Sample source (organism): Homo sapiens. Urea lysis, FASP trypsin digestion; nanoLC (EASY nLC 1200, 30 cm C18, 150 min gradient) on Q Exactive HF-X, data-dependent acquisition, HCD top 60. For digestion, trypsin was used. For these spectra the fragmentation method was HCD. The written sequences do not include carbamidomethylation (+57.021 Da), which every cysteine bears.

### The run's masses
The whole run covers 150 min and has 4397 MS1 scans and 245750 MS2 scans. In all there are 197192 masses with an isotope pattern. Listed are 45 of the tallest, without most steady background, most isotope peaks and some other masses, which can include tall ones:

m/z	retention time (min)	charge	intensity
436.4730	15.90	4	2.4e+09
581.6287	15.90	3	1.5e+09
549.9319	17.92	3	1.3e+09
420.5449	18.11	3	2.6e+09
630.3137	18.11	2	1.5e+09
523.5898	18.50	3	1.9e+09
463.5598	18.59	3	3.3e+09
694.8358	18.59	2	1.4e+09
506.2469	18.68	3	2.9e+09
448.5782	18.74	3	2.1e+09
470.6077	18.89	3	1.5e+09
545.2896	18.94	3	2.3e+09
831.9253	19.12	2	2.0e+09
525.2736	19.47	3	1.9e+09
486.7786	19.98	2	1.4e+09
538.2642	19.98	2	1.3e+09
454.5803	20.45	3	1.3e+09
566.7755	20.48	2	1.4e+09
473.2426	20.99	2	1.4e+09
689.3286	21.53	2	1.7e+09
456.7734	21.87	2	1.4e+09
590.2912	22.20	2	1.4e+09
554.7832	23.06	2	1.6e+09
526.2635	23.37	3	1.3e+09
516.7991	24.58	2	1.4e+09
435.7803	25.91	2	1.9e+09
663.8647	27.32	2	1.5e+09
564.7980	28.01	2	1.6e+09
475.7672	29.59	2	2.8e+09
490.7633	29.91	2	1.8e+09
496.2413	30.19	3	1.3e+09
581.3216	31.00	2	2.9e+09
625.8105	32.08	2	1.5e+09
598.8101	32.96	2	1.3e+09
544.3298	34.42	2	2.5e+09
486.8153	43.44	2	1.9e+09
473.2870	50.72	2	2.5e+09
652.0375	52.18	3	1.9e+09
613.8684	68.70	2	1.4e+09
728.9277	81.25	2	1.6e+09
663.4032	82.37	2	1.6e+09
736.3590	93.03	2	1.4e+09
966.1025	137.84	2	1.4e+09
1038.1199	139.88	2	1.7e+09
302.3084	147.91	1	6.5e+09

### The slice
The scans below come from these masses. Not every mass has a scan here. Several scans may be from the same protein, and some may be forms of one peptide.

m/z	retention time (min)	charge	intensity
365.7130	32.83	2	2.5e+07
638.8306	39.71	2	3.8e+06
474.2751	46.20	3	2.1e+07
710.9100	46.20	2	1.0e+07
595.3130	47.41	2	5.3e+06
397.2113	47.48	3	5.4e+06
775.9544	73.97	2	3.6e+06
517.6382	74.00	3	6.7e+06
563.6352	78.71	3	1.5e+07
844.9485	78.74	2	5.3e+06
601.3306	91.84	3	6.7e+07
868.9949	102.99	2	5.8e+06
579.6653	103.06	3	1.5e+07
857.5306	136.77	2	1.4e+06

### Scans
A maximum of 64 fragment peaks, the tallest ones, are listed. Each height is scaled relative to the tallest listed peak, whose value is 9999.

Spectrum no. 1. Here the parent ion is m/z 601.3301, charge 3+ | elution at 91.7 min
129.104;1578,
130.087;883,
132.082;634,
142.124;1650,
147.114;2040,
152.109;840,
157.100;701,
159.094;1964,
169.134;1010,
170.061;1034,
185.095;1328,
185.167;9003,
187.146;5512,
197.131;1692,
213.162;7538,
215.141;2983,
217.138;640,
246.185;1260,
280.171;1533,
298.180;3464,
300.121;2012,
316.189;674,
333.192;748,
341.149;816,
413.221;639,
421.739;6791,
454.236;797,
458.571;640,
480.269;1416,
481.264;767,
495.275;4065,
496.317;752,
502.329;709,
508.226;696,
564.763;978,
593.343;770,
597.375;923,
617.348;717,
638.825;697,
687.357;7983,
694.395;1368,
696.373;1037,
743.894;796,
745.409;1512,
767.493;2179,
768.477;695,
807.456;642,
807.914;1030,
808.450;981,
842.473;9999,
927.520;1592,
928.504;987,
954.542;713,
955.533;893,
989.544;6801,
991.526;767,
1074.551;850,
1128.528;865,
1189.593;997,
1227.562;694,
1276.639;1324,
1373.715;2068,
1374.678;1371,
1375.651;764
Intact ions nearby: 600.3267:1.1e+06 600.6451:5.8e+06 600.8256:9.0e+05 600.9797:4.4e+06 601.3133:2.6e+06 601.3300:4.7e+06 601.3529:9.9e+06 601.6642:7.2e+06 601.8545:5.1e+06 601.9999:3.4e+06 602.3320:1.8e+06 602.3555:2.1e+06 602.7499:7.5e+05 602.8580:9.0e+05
Candidates:
* LTTLPSDFCGLTHLVK (99%)
Fragment ions:
129.104;1578 <y1-H2O>,
130.087;883 <y1-NH3>,
132.082;634 <n/a>,
142.124;1650 <n/a>,
147.114;2040 <y1>,
152.109;840 <n/a>,
157.100;701 <n/a>,
159.094;1964 <n/a>,
169.134;1010 <n/a>,
170.061;1034 <n/a>,
185.095;1328 <n/a>,
185.167;9003 <n/a>,
187.146;5512 <a2>,
197.131;1692 <b2-H2O>,
213.162;7538 <n/a>,
215.141;2983 <b2>,
217.138;640 <n/a>,
246.185;1260 <y2>,
280.171;1533 <n/a>,
298.180;3464 <b3-H2O>,
300.121;2012 <int(PSD)>,
316.189;674 <b3>,
333.192;748 <n/a>,
341.149;816 <n/a>,
413.221;639 <n/a>,
421.739;6791 <n/a>,
454.236;797 <n/a>,
458.571;640 <n/a>,
480.269;1416 <n/a>,
481.264;767 <n/a>,
495.275;4065 <n/a>,
496.317;752 <y4>,
502.329;709 <n/a>,
508.226;696 <n/a>,
564.763;978 <n/a>,
593.343;770 <n/a>,
597.375;923 <y5>,
617.348;717 <n/a>,
638.825;697 <y11(2+)>,
687.357;7983 <y12(2+)>,
694.395;1368 <n/a>,
696.373;1037 <n/a>,
743.894;796 <y13(2+)>,
745.409;1512 <n/a>,
767.493;2179 <y7>,
768.477;695 <n/a>,
807.456;642 <n/a>,
807.914;1030 <n/a>,
808.450;981 <n/a>,
842.473;9999 <n/a>,
927.520;1592 <y8>,
928.504;987 <n/a>,
954.542;713 <n/a>,
955.533;893 <n/a>,
989.544;6801 <n/a>,
991.526;767 <n/a>,
1074.551;850 <n/a>,
1128.528;865 <n/a>,
1189.593;997 <y10>,
1227.562;694 <n/a>,
1276.639;1324 <y11>,
1373.715;2068 <y12>,
1374.678;1371 <n/a>,
1375.651;764 <n/a>

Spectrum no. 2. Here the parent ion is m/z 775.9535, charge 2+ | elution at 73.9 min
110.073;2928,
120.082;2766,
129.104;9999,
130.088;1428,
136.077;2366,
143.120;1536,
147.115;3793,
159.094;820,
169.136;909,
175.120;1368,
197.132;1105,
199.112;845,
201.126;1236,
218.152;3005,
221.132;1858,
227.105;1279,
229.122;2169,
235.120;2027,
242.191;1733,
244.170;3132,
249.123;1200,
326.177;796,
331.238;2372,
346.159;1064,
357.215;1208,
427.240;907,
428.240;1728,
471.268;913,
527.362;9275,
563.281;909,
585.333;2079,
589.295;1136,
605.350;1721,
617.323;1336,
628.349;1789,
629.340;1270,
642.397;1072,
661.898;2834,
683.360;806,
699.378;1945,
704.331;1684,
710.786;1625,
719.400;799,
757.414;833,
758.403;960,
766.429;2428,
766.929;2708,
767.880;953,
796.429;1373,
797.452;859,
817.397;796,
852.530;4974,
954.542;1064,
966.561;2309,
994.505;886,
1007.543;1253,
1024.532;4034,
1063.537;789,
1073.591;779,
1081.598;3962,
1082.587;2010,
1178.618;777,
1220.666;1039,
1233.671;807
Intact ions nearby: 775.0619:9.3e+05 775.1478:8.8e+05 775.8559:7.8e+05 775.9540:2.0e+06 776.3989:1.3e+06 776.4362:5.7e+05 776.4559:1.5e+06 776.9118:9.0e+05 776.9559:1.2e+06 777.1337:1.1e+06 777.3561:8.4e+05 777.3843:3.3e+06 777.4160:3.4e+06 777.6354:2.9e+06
Candidates:
* LDLKDNPLDPVLAK (99%)
Fragment ions:
110.073;2928 <n/a>,
120.082;2766 <n/a>,
129.104;9999 <y1-H2O>,
130.088;1428 <y1-NH3>,
136.077;2366 <n/a>,
143.120;1536 <n/a>,
147.115;3793 <y1>,
159.094;820 <n/a>,
169.136;909 <int(PV-CO)>,
175.120;1368 <n/a>,
197.132;1105 <int(PV)>,
199.112;845 <n/a>,
201.126;1236 <a2>,
218.152;3005 <y2>,
221.132;1858 <n/a>,
227.105;1279 <n/a>,
229.122;2169 <b2>,
235.120;2027 <n/a>,
242.191;1733 <int(LK)>,
244.170;3132 <n/a>,
249.123;1200 <n/a>,
326.177;796 <int(PLD)>,
331.238;2372 <y3>,
346.159;1064 <n/a>,
357.215;1208 <int(DLK)>,
427.240;907 <n/a>,
428.240;1728 <n/a>,
471.268;913 <n/a>,
527.362;9275 <y5>,
563.281;909 <n/a>,
585.333;2079 <b5>,
589.295;1136 <n/a>,
605.350;1721 <y11(2+)>,
617.323;1336 <n/a>,
628.349;1789 <n/a>,
629.340;1270 <n/a>,
642.397;1072 <y6>,
661.898;2834 <y12(2+)>,
683.360;806 <n/a>,
699.378;1945 <b6>,
704.331;1684 <n/a>,
710.786;1625 <n/a>,
719.400;799 <y13(2+)>,
757.414;833 <n/a>,
758.403;960 <n/a>,
766.429;2428 <n/a>,
766.929;2708 <n/a>,
767.880;953 <n/a>,
796.429;1373 <b7>,
797.452;859 <n/a>,
817.397;796 <n/a>,
852.530;4974 <y8>,
954.542;1064 <n/a>,
966.561;2309 <y9>,
994.505;886 <n/a>,
1007.543;1253 <n/a>,
1024.532;4034 <b9>,
1063.537;789 <n/a>,
1073.591;779 <n/a>,
1081.598;3962 <y10>,
1082.587;2010 <n/a>,
1178.618;777 <n/a>,
1220.666;1039 <b11>,
1233.671;807 <n/a>

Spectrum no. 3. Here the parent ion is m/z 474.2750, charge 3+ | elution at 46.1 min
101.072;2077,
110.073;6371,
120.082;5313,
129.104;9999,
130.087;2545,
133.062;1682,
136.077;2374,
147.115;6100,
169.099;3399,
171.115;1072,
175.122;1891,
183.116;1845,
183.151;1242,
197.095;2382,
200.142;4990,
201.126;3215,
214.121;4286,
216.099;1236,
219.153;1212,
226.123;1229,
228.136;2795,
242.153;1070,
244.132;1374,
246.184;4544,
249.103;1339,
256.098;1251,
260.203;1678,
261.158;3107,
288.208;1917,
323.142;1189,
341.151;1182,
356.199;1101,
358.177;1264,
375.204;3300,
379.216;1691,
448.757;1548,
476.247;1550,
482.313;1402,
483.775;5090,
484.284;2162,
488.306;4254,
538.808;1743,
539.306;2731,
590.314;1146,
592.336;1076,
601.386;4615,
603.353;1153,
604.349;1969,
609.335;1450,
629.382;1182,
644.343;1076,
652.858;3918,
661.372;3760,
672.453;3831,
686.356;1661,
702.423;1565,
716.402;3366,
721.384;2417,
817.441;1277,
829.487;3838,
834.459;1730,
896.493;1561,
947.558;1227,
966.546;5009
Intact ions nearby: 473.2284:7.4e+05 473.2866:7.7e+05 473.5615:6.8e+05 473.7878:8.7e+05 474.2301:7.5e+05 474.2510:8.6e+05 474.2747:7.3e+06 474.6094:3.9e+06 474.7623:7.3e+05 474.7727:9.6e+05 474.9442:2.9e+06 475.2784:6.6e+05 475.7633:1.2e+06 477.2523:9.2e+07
Candidates:
* VNLQHLDLLNNK (99%)
Fragment ions:
101.072;2077 <imm Q>,
110.073;6371 <imm H>,
120.082;5313 <n/a>,
129.104;9999 <y1-H2O>,
130.087;2545 <y1-NH3>,
133.062;1682 <n/a>,
136.077;2374 <n/a>,
147.115;6100 <y1>,
169.099;3399 <n/a>,
171.115;1072 <n/a>,
175.122;1891 <n/a>,
183.116;1845 <n/a>,
183.151;1242 <n/a>,
197.095;2382 <b2-NH3>,
200.142;4990 <n/a>,
201.126;3215 <n/a>,
214.121;4286 <b2>,
216.099;1236 <n/a>,
219.153;1212 <n/a>,
226.123;1229 <n/a>,
228.136;2795 <n/a>,
242.153;1070 <n/a>,
244.132;1374 <y2-NH3>,
246.184;4544 <n/a>,
249.103;1339 <n/a>,
256.098;1251 <n/a>,
260.203;1678 <n/a>,
261.158;3107 <y2>,
288.208;1917 <n/a>,
323.142;1189 <n/a>,
341.151;1182 <n/a>,
356.199;1101 <int(NLQ)>,
358.177;1264 <y3-NH3>,
375.204;3300 <y3>,
379.216;1691 <int(LQH)>,
448.757;1548 <n/a>,
476.247;1550 <n/a>,
482.313;1402 <n/a>,
483.775;5090 <y8(2+)>,
484.284;2162 <n/a>,
488.306;4254 <n/a>,
538.808;1743 <n/a>,
539.306;2731 <n/a>,
590.314;1146 <n/a>,
592.336;1076 <n/a>,
601.386;4615 <n/a>,
603.353;1153 <n/a>,
604.349;1969 <y10(2+)>,
609.335;1450 <n/a>,
629.382;1182 <n/a>,
644.343;1076 <n/a>,
652.858;3918 <y11-NH3(2+)>,
661.372;3760 <y11(2+)>,
672.453;3831 <n/a>,
686.356;1661 <n/a>,
702.423;1565 <n/a>,
716.402;3366 <y6>,
721.384;2417 <n/a>,
817.441;1277 <n/a>,
829.487;3838 <y7>,
834.459;1730 <n/a>,
896.493;1561 <n/a>,
947.558;1227 <n/a>,
966.546;5009 <y8>

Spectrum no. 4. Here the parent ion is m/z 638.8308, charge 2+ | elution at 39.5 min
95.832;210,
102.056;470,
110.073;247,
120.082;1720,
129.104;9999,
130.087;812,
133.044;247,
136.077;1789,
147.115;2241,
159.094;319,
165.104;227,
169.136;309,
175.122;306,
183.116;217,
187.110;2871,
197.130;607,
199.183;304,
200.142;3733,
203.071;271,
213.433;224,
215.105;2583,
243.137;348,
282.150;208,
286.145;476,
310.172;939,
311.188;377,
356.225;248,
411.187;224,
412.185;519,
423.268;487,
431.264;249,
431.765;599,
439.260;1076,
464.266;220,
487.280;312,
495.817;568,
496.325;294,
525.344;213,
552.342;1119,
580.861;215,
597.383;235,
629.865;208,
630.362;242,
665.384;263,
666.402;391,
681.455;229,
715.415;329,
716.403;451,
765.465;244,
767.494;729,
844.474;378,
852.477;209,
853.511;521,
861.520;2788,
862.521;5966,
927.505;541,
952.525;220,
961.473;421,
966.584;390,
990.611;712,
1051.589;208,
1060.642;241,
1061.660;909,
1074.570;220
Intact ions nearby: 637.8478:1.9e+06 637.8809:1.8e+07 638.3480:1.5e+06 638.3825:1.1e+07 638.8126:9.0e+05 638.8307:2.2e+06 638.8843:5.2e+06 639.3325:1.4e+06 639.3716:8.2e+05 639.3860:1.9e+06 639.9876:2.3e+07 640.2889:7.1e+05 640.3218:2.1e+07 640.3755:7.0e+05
Relative to scan 1, the neutral mass is about 525.32 Da lighter. Recurring here: scan 1's y1, y4, y5, y7 and y8.
Candidates:
* SDFCGLTHLVK (75%)
Fragment ions:
95.832;210 <n/a>,
102.056;470 <n/a>,
110.073;247 <imm H>,
120.082;1720 <imm F>,
129.104;9999 <y1-H2O>,
130.087;812 <y1-NH3>,
133.044;247 <imm C(cam)>,
136.077;1789 <n/a>,
147.115;2241 <y1>,
159.094;319 <n/a>,
165.104;227 <n/a>,
169.136;309 <n/a>,
175.122;306 <n/a>,
183.116;217 <n/a>,
187.110;2871 <n/a>,
197.130;607 <n/a>,
199.183;304 <n/a>,
200.142;3733 <n/a>,
203.071;271 <b2>,
213.433;224 <n/a>,
215.105;2583 <n/a>,
243.137;348 <n/a>,
282.150;208 <n/a>,
286.145;476 <n/a>,
310.172;939 <n/a>,
311.188;377 <n/a>,
356.225;248 <n/a>,
411.187;224 <n/a>,
412.185;519 <n/a>,
423.268;487 <n/a>,
431.264;249 <n/a>,
431.765;599 <n/a>,
439.260;1076 <n/a>,
464.266;220 <y8(2+)>,
487.280;312 <n/a>,
495.817;568 <n/a>,
496.325;294 <y4>,
525.344;213 <n/a>,
552.342;1119 <n/a>,
580.861;215 <n/a>,
597.383;235 <y5>,
629.865;208 <n/a>,
630.362;242 <n/a>,
665.384;263 <n/a>,
666.402;391 <n/a>,
681.455;229 <n/a>,
715.415;329 <n/a>,
716.403;451 <n/a>,
765.465;244 <n/a>,
767.494;729 <y7>,
844.474;378 <n/a>,
852.477;209 <n/a>,
853.511;521 <n/a>,
861.520;2788 <n/a>,
862.521;5966 <n/a>,
927.505;541 <y8>,
952.525;220 <n/a>,
961.473;421 <n/a>,
966.584;390 <n/a>,
990.611;712 <n/a>,
1051.589;208 <n/a>,
1060.642;241 <n/a>,
1061.660;909 <n/a>,
1074.570;220 <y9>

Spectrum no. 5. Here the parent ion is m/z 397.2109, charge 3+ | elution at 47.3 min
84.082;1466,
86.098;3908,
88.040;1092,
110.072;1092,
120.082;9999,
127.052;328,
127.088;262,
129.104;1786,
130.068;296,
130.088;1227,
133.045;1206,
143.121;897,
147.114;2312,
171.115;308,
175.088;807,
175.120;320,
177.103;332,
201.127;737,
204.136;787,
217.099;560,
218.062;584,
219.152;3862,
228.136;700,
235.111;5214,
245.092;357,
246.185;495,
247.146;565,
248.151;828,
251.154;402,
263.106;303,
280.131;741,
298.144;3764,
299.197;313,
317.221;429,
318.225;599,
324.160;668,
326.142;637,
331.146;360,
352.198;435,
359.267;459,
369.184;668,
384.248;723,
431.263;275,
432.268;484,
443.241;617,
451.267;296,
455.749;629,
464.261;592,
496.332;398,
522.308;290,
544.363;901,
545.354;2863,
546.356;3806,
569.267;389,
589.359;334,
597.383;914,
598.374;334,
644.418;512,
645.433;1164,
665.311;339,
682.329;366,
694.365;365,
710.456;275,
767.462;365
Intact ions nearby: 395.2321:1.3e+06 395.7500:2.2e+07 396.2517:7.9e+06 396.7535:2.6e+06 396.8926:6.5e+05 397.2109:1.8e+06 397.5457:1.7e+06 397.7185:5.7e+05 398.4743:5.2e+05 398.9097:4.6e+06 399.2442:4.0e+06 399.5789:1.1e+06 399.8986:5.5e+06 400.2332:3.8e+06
Relative to scan 1, this peptide measures about 612.36 Da lighter. The peaks in common include scan 1's y1, y2 and y5.
Candidates:
* DFCGLTHLVK (99%)
Fragment ions:
84.082;1466 <imm K-NH3>,
86.098;3908 <imm L/I>,
88.040;1092 <a1>,
110.072;1092 <imm H>,
120.082;9999 <imm F>,
127.052;328 <n/a>,
127.088;262 <n/a>,
129.104;1786 <y1-H2O>,
130.068;296 <n/a>,
130.088;1227 <y1-NH3>,
133.045;1206 <imm C(cam)>,
143.121;897 <int(GL-CO)>,
147.114;2312 <y1>,
171.115;308 <int(GL)>,
175.088;807 <n/a>,
175.120;320 <n/a>,
177.103;332 <n/a>,
201.127;737 <n/a>,
204.136;787 <n/a>,
217.099;560 <n/a>,
218.062;584 <int(CG)>,
219.152;3862 <n/a>,
228.136;700 <n/a>,
235.111;5214 <a2>,
245.092;357 <b2-H2O>,
246.185;495 <y2>,
247.146;565 <n/a>,
248.151;828 <n/a>,
251.154;402 <int(HL)>,
263.106;303 <b2>,
280.131;741 <n/a>,
298.144;3764 <n/a>,
299.197;313 <y5(2+)>,
317.221;429 <n/a>,
318.225;599 <n/a>,
324.160;668 <n/a>,
326.142;637 <n/a>,
331.146;360 <int(CGL)>,
352.198;435 <n/a>,
359.267;459 <y3>,
369.184;668 <n/a>,
384.248;723 <y7(2+)>,
431.263;275 <n/a>,
432.268;484 <n/a>,
443.241;617 <n/a>,
451.267;296 <n/a>,
455.749;629 <y8-NH3(2+)>,
464.261;592 <y8(2+)>,
496.332;398 <y4>,
522.308;290 <n/a>,
544.363;901 <n/a>,
545.354;2863 <n/a>,
546.356;3806 <n/a>,
569.267;389 <n/a>,
589.359;334 <n/a>,
597.383;914 <y5>,
598.374;334 <n/a>,
644.418;512 <n/a>,
645.433;1164 <n/a>,
665.311;339 <n/a>,
682.329;366 <n/a>,
694.365;365 <n/a>,
710.456;275 <y6>,
767.462;365 <n/a>

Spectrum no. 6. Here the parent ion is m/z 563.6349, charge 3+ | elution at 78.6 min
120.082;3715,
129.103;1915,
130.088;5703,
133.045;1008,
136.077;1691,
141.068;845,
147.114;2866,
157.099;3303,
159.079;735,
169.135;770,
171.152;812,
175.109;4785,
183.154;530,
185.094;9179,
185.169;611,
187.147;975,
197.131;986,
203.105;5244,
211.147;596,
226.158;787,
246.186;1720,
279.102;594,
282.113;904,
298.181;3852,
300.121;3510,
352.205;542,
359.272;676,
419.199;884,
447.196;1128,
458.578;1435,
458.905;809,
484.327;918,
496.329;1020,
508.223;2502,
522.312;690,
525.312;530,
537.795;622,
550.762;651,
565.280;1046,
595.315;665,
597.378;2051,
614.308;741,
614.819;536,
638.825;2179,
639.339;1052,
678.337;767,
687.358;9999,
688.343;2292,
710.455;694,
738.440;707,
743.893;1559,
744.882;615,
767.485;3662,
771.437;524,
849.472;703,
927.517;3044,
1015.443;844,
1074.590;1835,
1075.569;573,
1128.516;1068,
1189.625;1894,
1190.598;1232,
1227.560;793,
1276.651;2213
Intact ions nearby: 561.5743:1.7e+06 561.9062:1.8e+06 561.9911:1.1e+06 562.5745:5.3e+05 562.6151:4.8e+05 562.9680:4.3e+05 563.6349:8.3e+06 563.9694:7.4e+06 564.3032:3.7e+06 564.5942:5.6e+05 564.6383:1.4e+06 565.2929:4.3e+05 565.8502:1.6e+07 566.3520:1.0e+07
Compared with scan 1, the neutral mass is about 113.09 Da lighter. The peaks in common include that scan's y4, y5, y7, y8, y11, y11(2+), y12(2+) and y13(2+). Shifted by that mass: scan 1's b3 to 203.105 (b2 here).
Candidates:
* TTLPSDFCGLTHLVK (99%)
Fragment ions:
120.082;3715 <imm F>,
129.103;1915 <y1-H2O>,
130.088;5703 <y1-NH3>,
133.045;1008 <imm C(cam)>,
136.077;1691 <n/a>,
141.068;845 <n/a>,
147.114;2866 <y1>,
157.099;3303 <n/a>,
159.079;735 <n/a>,
169.135;770 <n/a>,
171.152;812 <n/a>,
175.109;4785 <a2>,
183.154;530 <n/a>,
185.094;9179 <b2-H2O>,
185.169;611 <n/a>,
187.147;975 <n/a>,
197.131;986 <n/a>,
203.105;5244 <b2>,
211.147;596 <int(LP)>,
226.158;787 <n/a>,
246.186;1720 <y2>,
279.102;594 <n/a>,
282.113;904 <int(PSD-H2O)>,
298.181;3852 <b3-H2O>,
300.121;3510 <int(PSD)>,
352.205;542 <n/a>,
359.272;676 <y3>,
419.199;884 <n/a>,
447.196;1128 <n/a>,
458.578;1435 <n/a>,
458.905;809 <n/a>,
484.327;918 <n/a>,
496.329;1020 <y4>,
508.223;2502 <n/a>,
522.312;690 <n/a>,
525.312;530 <n/a>,
537.795;622 <y9(2+)>,
550.762;651 <n/a>,
565.280;1046 <n/a>,
595.315;665 <y10(2+)>,
597.378;2051 <y5>,
614.308;741 <n/a>,
614.819;536 <n/a>,
638.825;2179 <y11(2+)>,
639.339;1052 <n/a>,
678.337;767 <y12-H2O(2+)>,
687.358;9999 <y12(2+)>,
688.343;2292 <n/a>,
710.455;694 <y6>,
738.440;707 <n/a>,
743.893;1559 <y13(2+)>,
744.882;615 <n/a>,
767.485;3662 <y7>,
771.437;524 <n/a>,
849.472;703 <n/a>,
927.517;3044 <y8>,
1015.443;844 <n/a>,
1074.590;1835 <y9>,
1075.569;573 <n/a>,
1128.516;1068 <n/a>,
1189.625;1894 <y10>,
1190.598;1232 <n/a>,
1227.560;793 <n/a>,
1276.651;2213 <y11>

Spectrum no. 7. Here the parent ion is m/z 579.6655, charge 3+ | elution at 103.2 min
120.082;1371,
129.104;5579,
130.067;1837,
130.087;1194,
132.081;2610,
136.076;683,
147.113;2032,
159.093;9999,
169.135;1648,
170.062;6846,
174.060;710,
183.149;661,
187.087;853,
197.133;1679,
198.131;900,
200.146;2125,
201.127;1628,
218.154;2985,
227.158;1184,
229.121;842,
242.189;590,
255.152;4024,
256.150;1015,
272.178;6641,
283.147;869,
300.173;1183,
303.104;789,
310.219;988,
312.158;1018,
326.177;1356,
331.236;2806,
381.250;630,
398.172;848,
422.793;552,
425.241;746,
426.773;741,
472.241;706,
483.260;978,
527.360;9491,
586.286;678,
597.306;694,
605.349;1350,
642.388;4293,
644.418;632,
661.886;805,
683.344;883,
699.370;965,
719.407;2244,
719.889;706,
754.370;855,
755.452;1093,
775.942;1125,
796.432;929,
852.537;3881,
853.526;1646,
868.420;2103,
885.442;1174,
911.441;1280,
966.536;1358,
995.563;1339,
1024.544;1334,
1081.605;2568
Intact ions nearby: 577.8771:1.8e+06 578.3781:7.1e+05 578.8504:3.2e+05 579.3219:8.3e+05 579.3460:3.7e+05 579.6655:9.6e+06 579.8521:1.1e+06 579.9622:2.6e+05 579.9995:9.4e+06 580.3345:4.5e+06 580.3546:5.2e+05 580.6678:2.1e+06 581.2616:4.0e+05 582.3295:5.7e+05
Compared with scan 2, this peptide measures about 186.08 Da heavier. Shared peaks include scan 2's y3, y5, y6, y8, y10, y11(2+), y12(2+) and y13(2+). Shifted by that mass: that scan's b6 to 885.442 (b7 here).
Candidates:
* WLDLKDNPLDPVLAK (99%)
Fragment ions:
120.082;1371 <n/a>,
129.104;5579 <y1-H2O>,
130.067;1837 <n/a>,
130.087;1194 <y1-NH3>,
132.081;2610 <n/a>,
136.076;683 <n/a>,
147.113;2032 <y1>,
159.093;9999 <imm W>,
169.135;1648 <n/a>,
170.062;6846 <n/a>,
174.060;710 <n/a>,
183.149;661 <n/a>,
187.087;853 <n/a>,
197.133;1679 <n/a>,
198.131;900 <n/a>,
200.146;2125 <n/a>,
201.127;1628 <y2-NH3>,
218.154;2985 <y2>,
227.158;1184 <n/a>,
229.121;842 <int(LD)>,
242.189;590 <int(LK)>,
255.152;4024 <n/a>,
256.150;1015 <n/a>,
272.178;6641 <a2>,
283.147;869 <n/a>,
300.173;1183 <b2>,
303.104;789 <n/a>,
310.219;988 <n/a>,
312.158;1018 <int(DPV)>,
326.177;1356 <n/a>,
331.236;2806 <y3>,
381.250;630 <int(PVLA)>,
398.172;848 <n/a>,
422.793;552 <n/a>,
425.241;746 <int(LDPV)>,
426.773;741 <y8(2+)>,
472.241;706 <int(DLKD)>,
483.260;978 <n/a>,
527.360;9491 <y5>,
586.286;678 <n/a>,
597.306;694 <b10-NH3(2+)>,
605.349;1350 <y11(2+)>,
642.388;4293 <y6>,
644.418;632 <n/a>,
661.886;805 <y12(2+)>,
683.344;883 <n/a>,
699.370;965 <n/a>,
719.407;2244 <y13(2+)>,
719.889;706 <n/a>,
754.370;855 <b6-NH3>,
755.452;1093 <y7>,
775.942;1125 <y14(2+)>,
796.432;929 <n/a>,
852.537;3881 <y8>,
853.526;1646 <n/a>,
868.420;2103 <b7-NH3>,
885.442;1174 <b7>,
911.441;1280 <n/a>,
966.536;1358 <n/a>,
995.563;1339 <n/a>,
1024.544;1334 <n/a>,
1081.605;2568 <y10>

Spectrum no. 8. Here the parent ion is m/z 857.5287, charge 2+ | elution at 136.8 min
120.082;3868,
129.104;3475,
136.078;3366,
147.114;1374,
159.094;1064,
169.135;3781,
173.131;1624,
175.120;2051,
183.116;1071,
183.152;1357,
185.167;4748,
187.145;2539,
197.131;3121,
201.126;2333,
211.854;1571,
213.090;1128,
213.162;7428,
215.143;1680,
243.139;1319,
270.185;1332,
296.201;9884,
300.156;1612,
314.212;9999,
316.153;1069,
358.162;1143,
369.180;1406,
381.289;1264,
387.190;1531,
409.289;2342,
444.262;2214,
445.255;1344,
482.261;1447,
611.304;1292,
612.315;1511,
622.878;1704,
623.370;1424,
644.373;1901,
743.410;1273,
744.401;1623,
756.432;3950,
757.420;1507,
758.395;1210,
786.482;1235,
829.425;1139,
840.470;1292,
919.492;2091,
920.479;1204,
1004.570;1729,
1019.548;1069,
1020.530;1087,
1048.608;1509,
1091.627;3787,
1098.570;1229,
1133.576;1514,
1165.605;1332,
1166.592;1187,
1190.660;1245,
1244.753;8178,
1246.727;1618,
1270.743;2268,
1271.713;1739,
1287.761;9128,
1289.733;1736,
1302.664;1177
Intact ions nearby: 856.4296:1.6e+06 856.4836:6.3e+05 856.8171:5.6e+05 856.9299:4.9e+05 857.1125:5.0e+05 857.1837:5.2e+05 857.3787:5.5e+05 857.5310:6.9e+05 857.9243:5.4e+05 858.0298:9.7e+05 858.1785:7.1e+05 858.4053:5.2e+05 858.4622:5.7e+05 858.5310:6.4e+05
Candidates:
* LVTLPVSFAQLK(carb)NLK (80%)
* LVTLPVSFAQLKNLK(carb) (5%)
Fragment ions under the best match:
120.082;3868 <imm F>,
129.104;3475 <y1-H2O>,
136.078;3366 <n/a>,
147.114;1374 <y1>,
159.094;1064 <n/a>,
169.135;3781 <n/a>,
173.131;1624 <n/a>,
175.120;2051 <n/a>,
183.116;1071 <n/a>,
183.152;1357 <n/a>,
185.167;4748 <a2>,
187.145;2539 <n/a>,
197.131;3121 <n/a>,
201.126;2333 <n/a>,
211.854;1571 <n/a>,
213.090;1128 <n/a>,
213.162;7428 <b2>,
215.143;1680 <n/a>,
243.139;1319 <n/a>,
270.185;1332 <n/a>,
296.201;9884 <b3-H2O>,
300.156;1612 <n/a>,
314.212;9999 <b3>,
316.153;1069 <n/a>,
358.162;1143 <n/a>,
369.180;1406 <n/a>,
381.289;1264 <n/a>,
387.190;1531 <n/a>,
409.289;2342 <b4-H2O>,
444.262;2214 <n/a>,
445.255;1344 <n/a>,
482.261;1447 <n/a>,
611.304;1292 <n/a>,
612.315;1511 <n/a>,
622.878;1704 <n/a>,
623.370;1424 <n/a>,
644.373;1901 <y11(2+)>,
743.410;1273 <n/a>,
744.401;1623 <n/a>,
756.432;3950 <n/a>,
757.420;1507 <n/a>,
758.395;1210 <n/a>,
786.482;1235 <y6>,
829.425;1139 <n/a>,
840.470;1292 <n/a>,
919.492;2091 <n/a>,
920.479;1204 <n/a>,
1004.570;1729 <y8>,
1019.548;1069 <n/a>,
1020.530;1087 <n/a>,
1048.608;1509 <n/a>,
1091.627;3787 <y9>,
1098.570;1229 <n/a>,
1133.576;1514 <n/a>,
1165.605;1332 <n/a>,
1166.592;1187 <n/a>,
1190.660;1245 <n/a>,
1244.753;8178 <n/a>,
1246.727;1618 <n/a>,
1270.743;2268 <y11-NH3>,
1271.713;1739 <n/a>,
1287.761;9128 <y11>,
1289.733;1736 <n/a>,
1302.664;1177 <n/a>

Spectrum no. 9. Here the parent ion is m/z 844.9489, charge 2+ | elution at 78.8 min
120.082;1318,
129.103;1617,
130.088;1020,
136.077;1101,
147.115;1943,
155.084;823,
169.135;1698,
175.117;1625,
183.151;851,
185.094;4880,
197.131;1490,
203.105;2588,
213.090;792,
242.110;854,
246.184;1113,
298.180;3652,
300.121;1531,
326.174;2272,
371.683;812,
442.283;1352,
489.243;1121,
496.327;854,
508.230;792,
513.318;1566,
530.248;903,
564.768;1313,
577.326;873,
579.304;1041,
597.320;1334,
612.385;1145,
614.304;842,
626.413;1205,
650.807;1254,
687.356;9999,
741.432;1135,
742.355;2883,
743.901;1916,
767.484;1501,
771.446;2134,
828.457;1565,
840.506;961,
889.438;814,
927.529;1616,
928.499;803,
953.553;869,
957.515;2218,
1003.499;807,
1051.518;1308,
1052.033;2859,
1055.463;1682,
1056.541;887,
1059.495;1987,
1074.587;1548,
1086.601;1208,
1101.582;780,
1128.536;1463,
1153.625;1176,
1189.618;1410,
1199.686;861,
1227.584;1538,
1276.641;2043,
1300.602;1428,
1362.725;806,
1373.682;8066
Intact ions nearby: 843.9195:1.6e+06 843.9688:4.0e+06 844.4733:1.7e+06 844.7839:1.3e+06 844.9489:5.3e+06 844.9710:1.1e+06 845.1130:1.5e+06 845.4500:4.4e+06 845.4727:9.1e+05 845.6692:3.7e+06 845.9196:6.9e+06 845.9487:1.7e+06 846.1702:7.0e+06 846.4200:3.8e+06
The same neutral mass as scan 6, in a different charge state and at about the same time. Recurring here: scan 6's y4, y7, y8, y9, y10, y11, y12(2+) and y13(2+).
Candidates:
* TTLPSDFCGLTHLVK (99%)
Fragment ions:
120.082;1318 <imm F>,
129.103;1617 <y1-H2O>,
130.088;1020 <y1-NH3>,
136.077;1101 <n/a>,
147.115;1943 <y1>,
155.084;823 <n/a>,
169.135;1698 <n/a>,
175.117;1625 <n/a>,
183.151;851 <n/a>,
185.094;4880 <b2-H2O>,
197.131;1490 <n/a>,
203.105;2588 <b2>,
213.090;792 <n/a>,
242.110;854 <n/a>,
246.184;1113 <y2>,
298.180;3652 <b3-H2O>,
300.121;1531 <int(PSD)>,
326.174;2272 <n/a>,
371.683;812 <n/a>,
442.283;1352 <n/a>,
489.243;1121 <n/a>,
496.327;854 <y4>,
508.230;792 <n/a>,
513.318;1566 <n/a>,
530.248;903 <n/a>,
564.768;1313 <n/a>,
577.326;873 <n/a>,
579.304;1041 <n/a>,
597.320;1334 <n/a>,
612.385;1145 <n/a>,
614.304;842 <n/a>,
626.413;1205 <n/a>,
650.807;1254 <n/a>,
687.356;9999 <y12(2+)>,
741.432;1135 <n/a>,
742.355;2883 <n/a>,
743.901;1916 <y13(2+)>,
767.484;1501 <y7>,
771.446;2134 <n/a>,
828.457;1565 <n/a>,
840.506;961 <n/a>,
889.438;814 <n/a>,
927.529;1616 <y8>,
928.499;803 <n/a>,
953.553;869 <n/a>,
957.515;2218 <n/a>,
1003.499;807 <n/a>,
1051.518;1308 <n/a>,
1052.033;2859 <n/a>,
1055.463;1682 <n/a>,
1056.541;887 <n/a>,
1059.495;1987 <n/a>,
1074.587;1548 <y9>,
1086.601;1208 <n/a>,
1101.582;780 <n/a>,
1128.536;1463 <n/a>,
1153.625;1176 <n/a>,
1189.618;1410 <y10>,
1199.686;861 <n/a>,
1227.584;1538 <n/a>,
1276.641;2043 <y11>,
1300.602;1428 <n/a>,
1362.725;806 <n/a>,
1373.682;8066 <y12>

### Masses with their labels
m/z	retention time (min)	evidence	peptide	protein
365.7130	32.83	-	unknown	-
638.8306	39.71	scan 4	SDFCGLTHLVK (uncertain)	LRRC59, if the peptide is right
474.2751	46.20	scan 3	VNLQHLDLLNNK	LRRC59
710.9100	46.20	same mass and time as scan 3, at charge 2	VNLQHLDLLNNK	LRRC59
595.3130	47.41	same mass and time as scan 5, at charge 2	DFCGLTHLVK	LRRC59
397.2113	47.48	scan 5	DFCGLTHLVK	LRRC59
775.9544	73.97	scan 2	LDLKDNPLDPVLAK	LRRC59
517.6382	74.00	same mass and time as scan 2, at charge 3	LDLKDNPLDPVLAK	LRRC59
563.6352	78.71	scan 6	TTLPSDFCGLTHLVK	LRRC59
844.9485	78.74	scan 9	TTLPSDFCGLTHLVK	LRRC59
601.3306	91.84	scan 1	LTTLPSDFCGLTHLVK	LRRC59
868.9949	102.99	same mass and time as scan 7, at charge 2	WLDLKDNPLDPVLAK	LRRC59
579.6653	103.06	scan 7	WLDLKDNPLDPVLAK	LRRC59
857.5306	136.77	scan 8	LVTLPVSFAQLK(carb)NLK (site uncertain)	LRRC59

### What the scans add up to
- Scans 1, 2, 3, 5, 6, 7, 8 and 9: 7 peptides of Leucine-rich repeat-containing protein 59 (LRRC59, Q96AG4). These scans cover residues 51-66 and 85-126 of its 307 residues. Scan 4 may belong here too.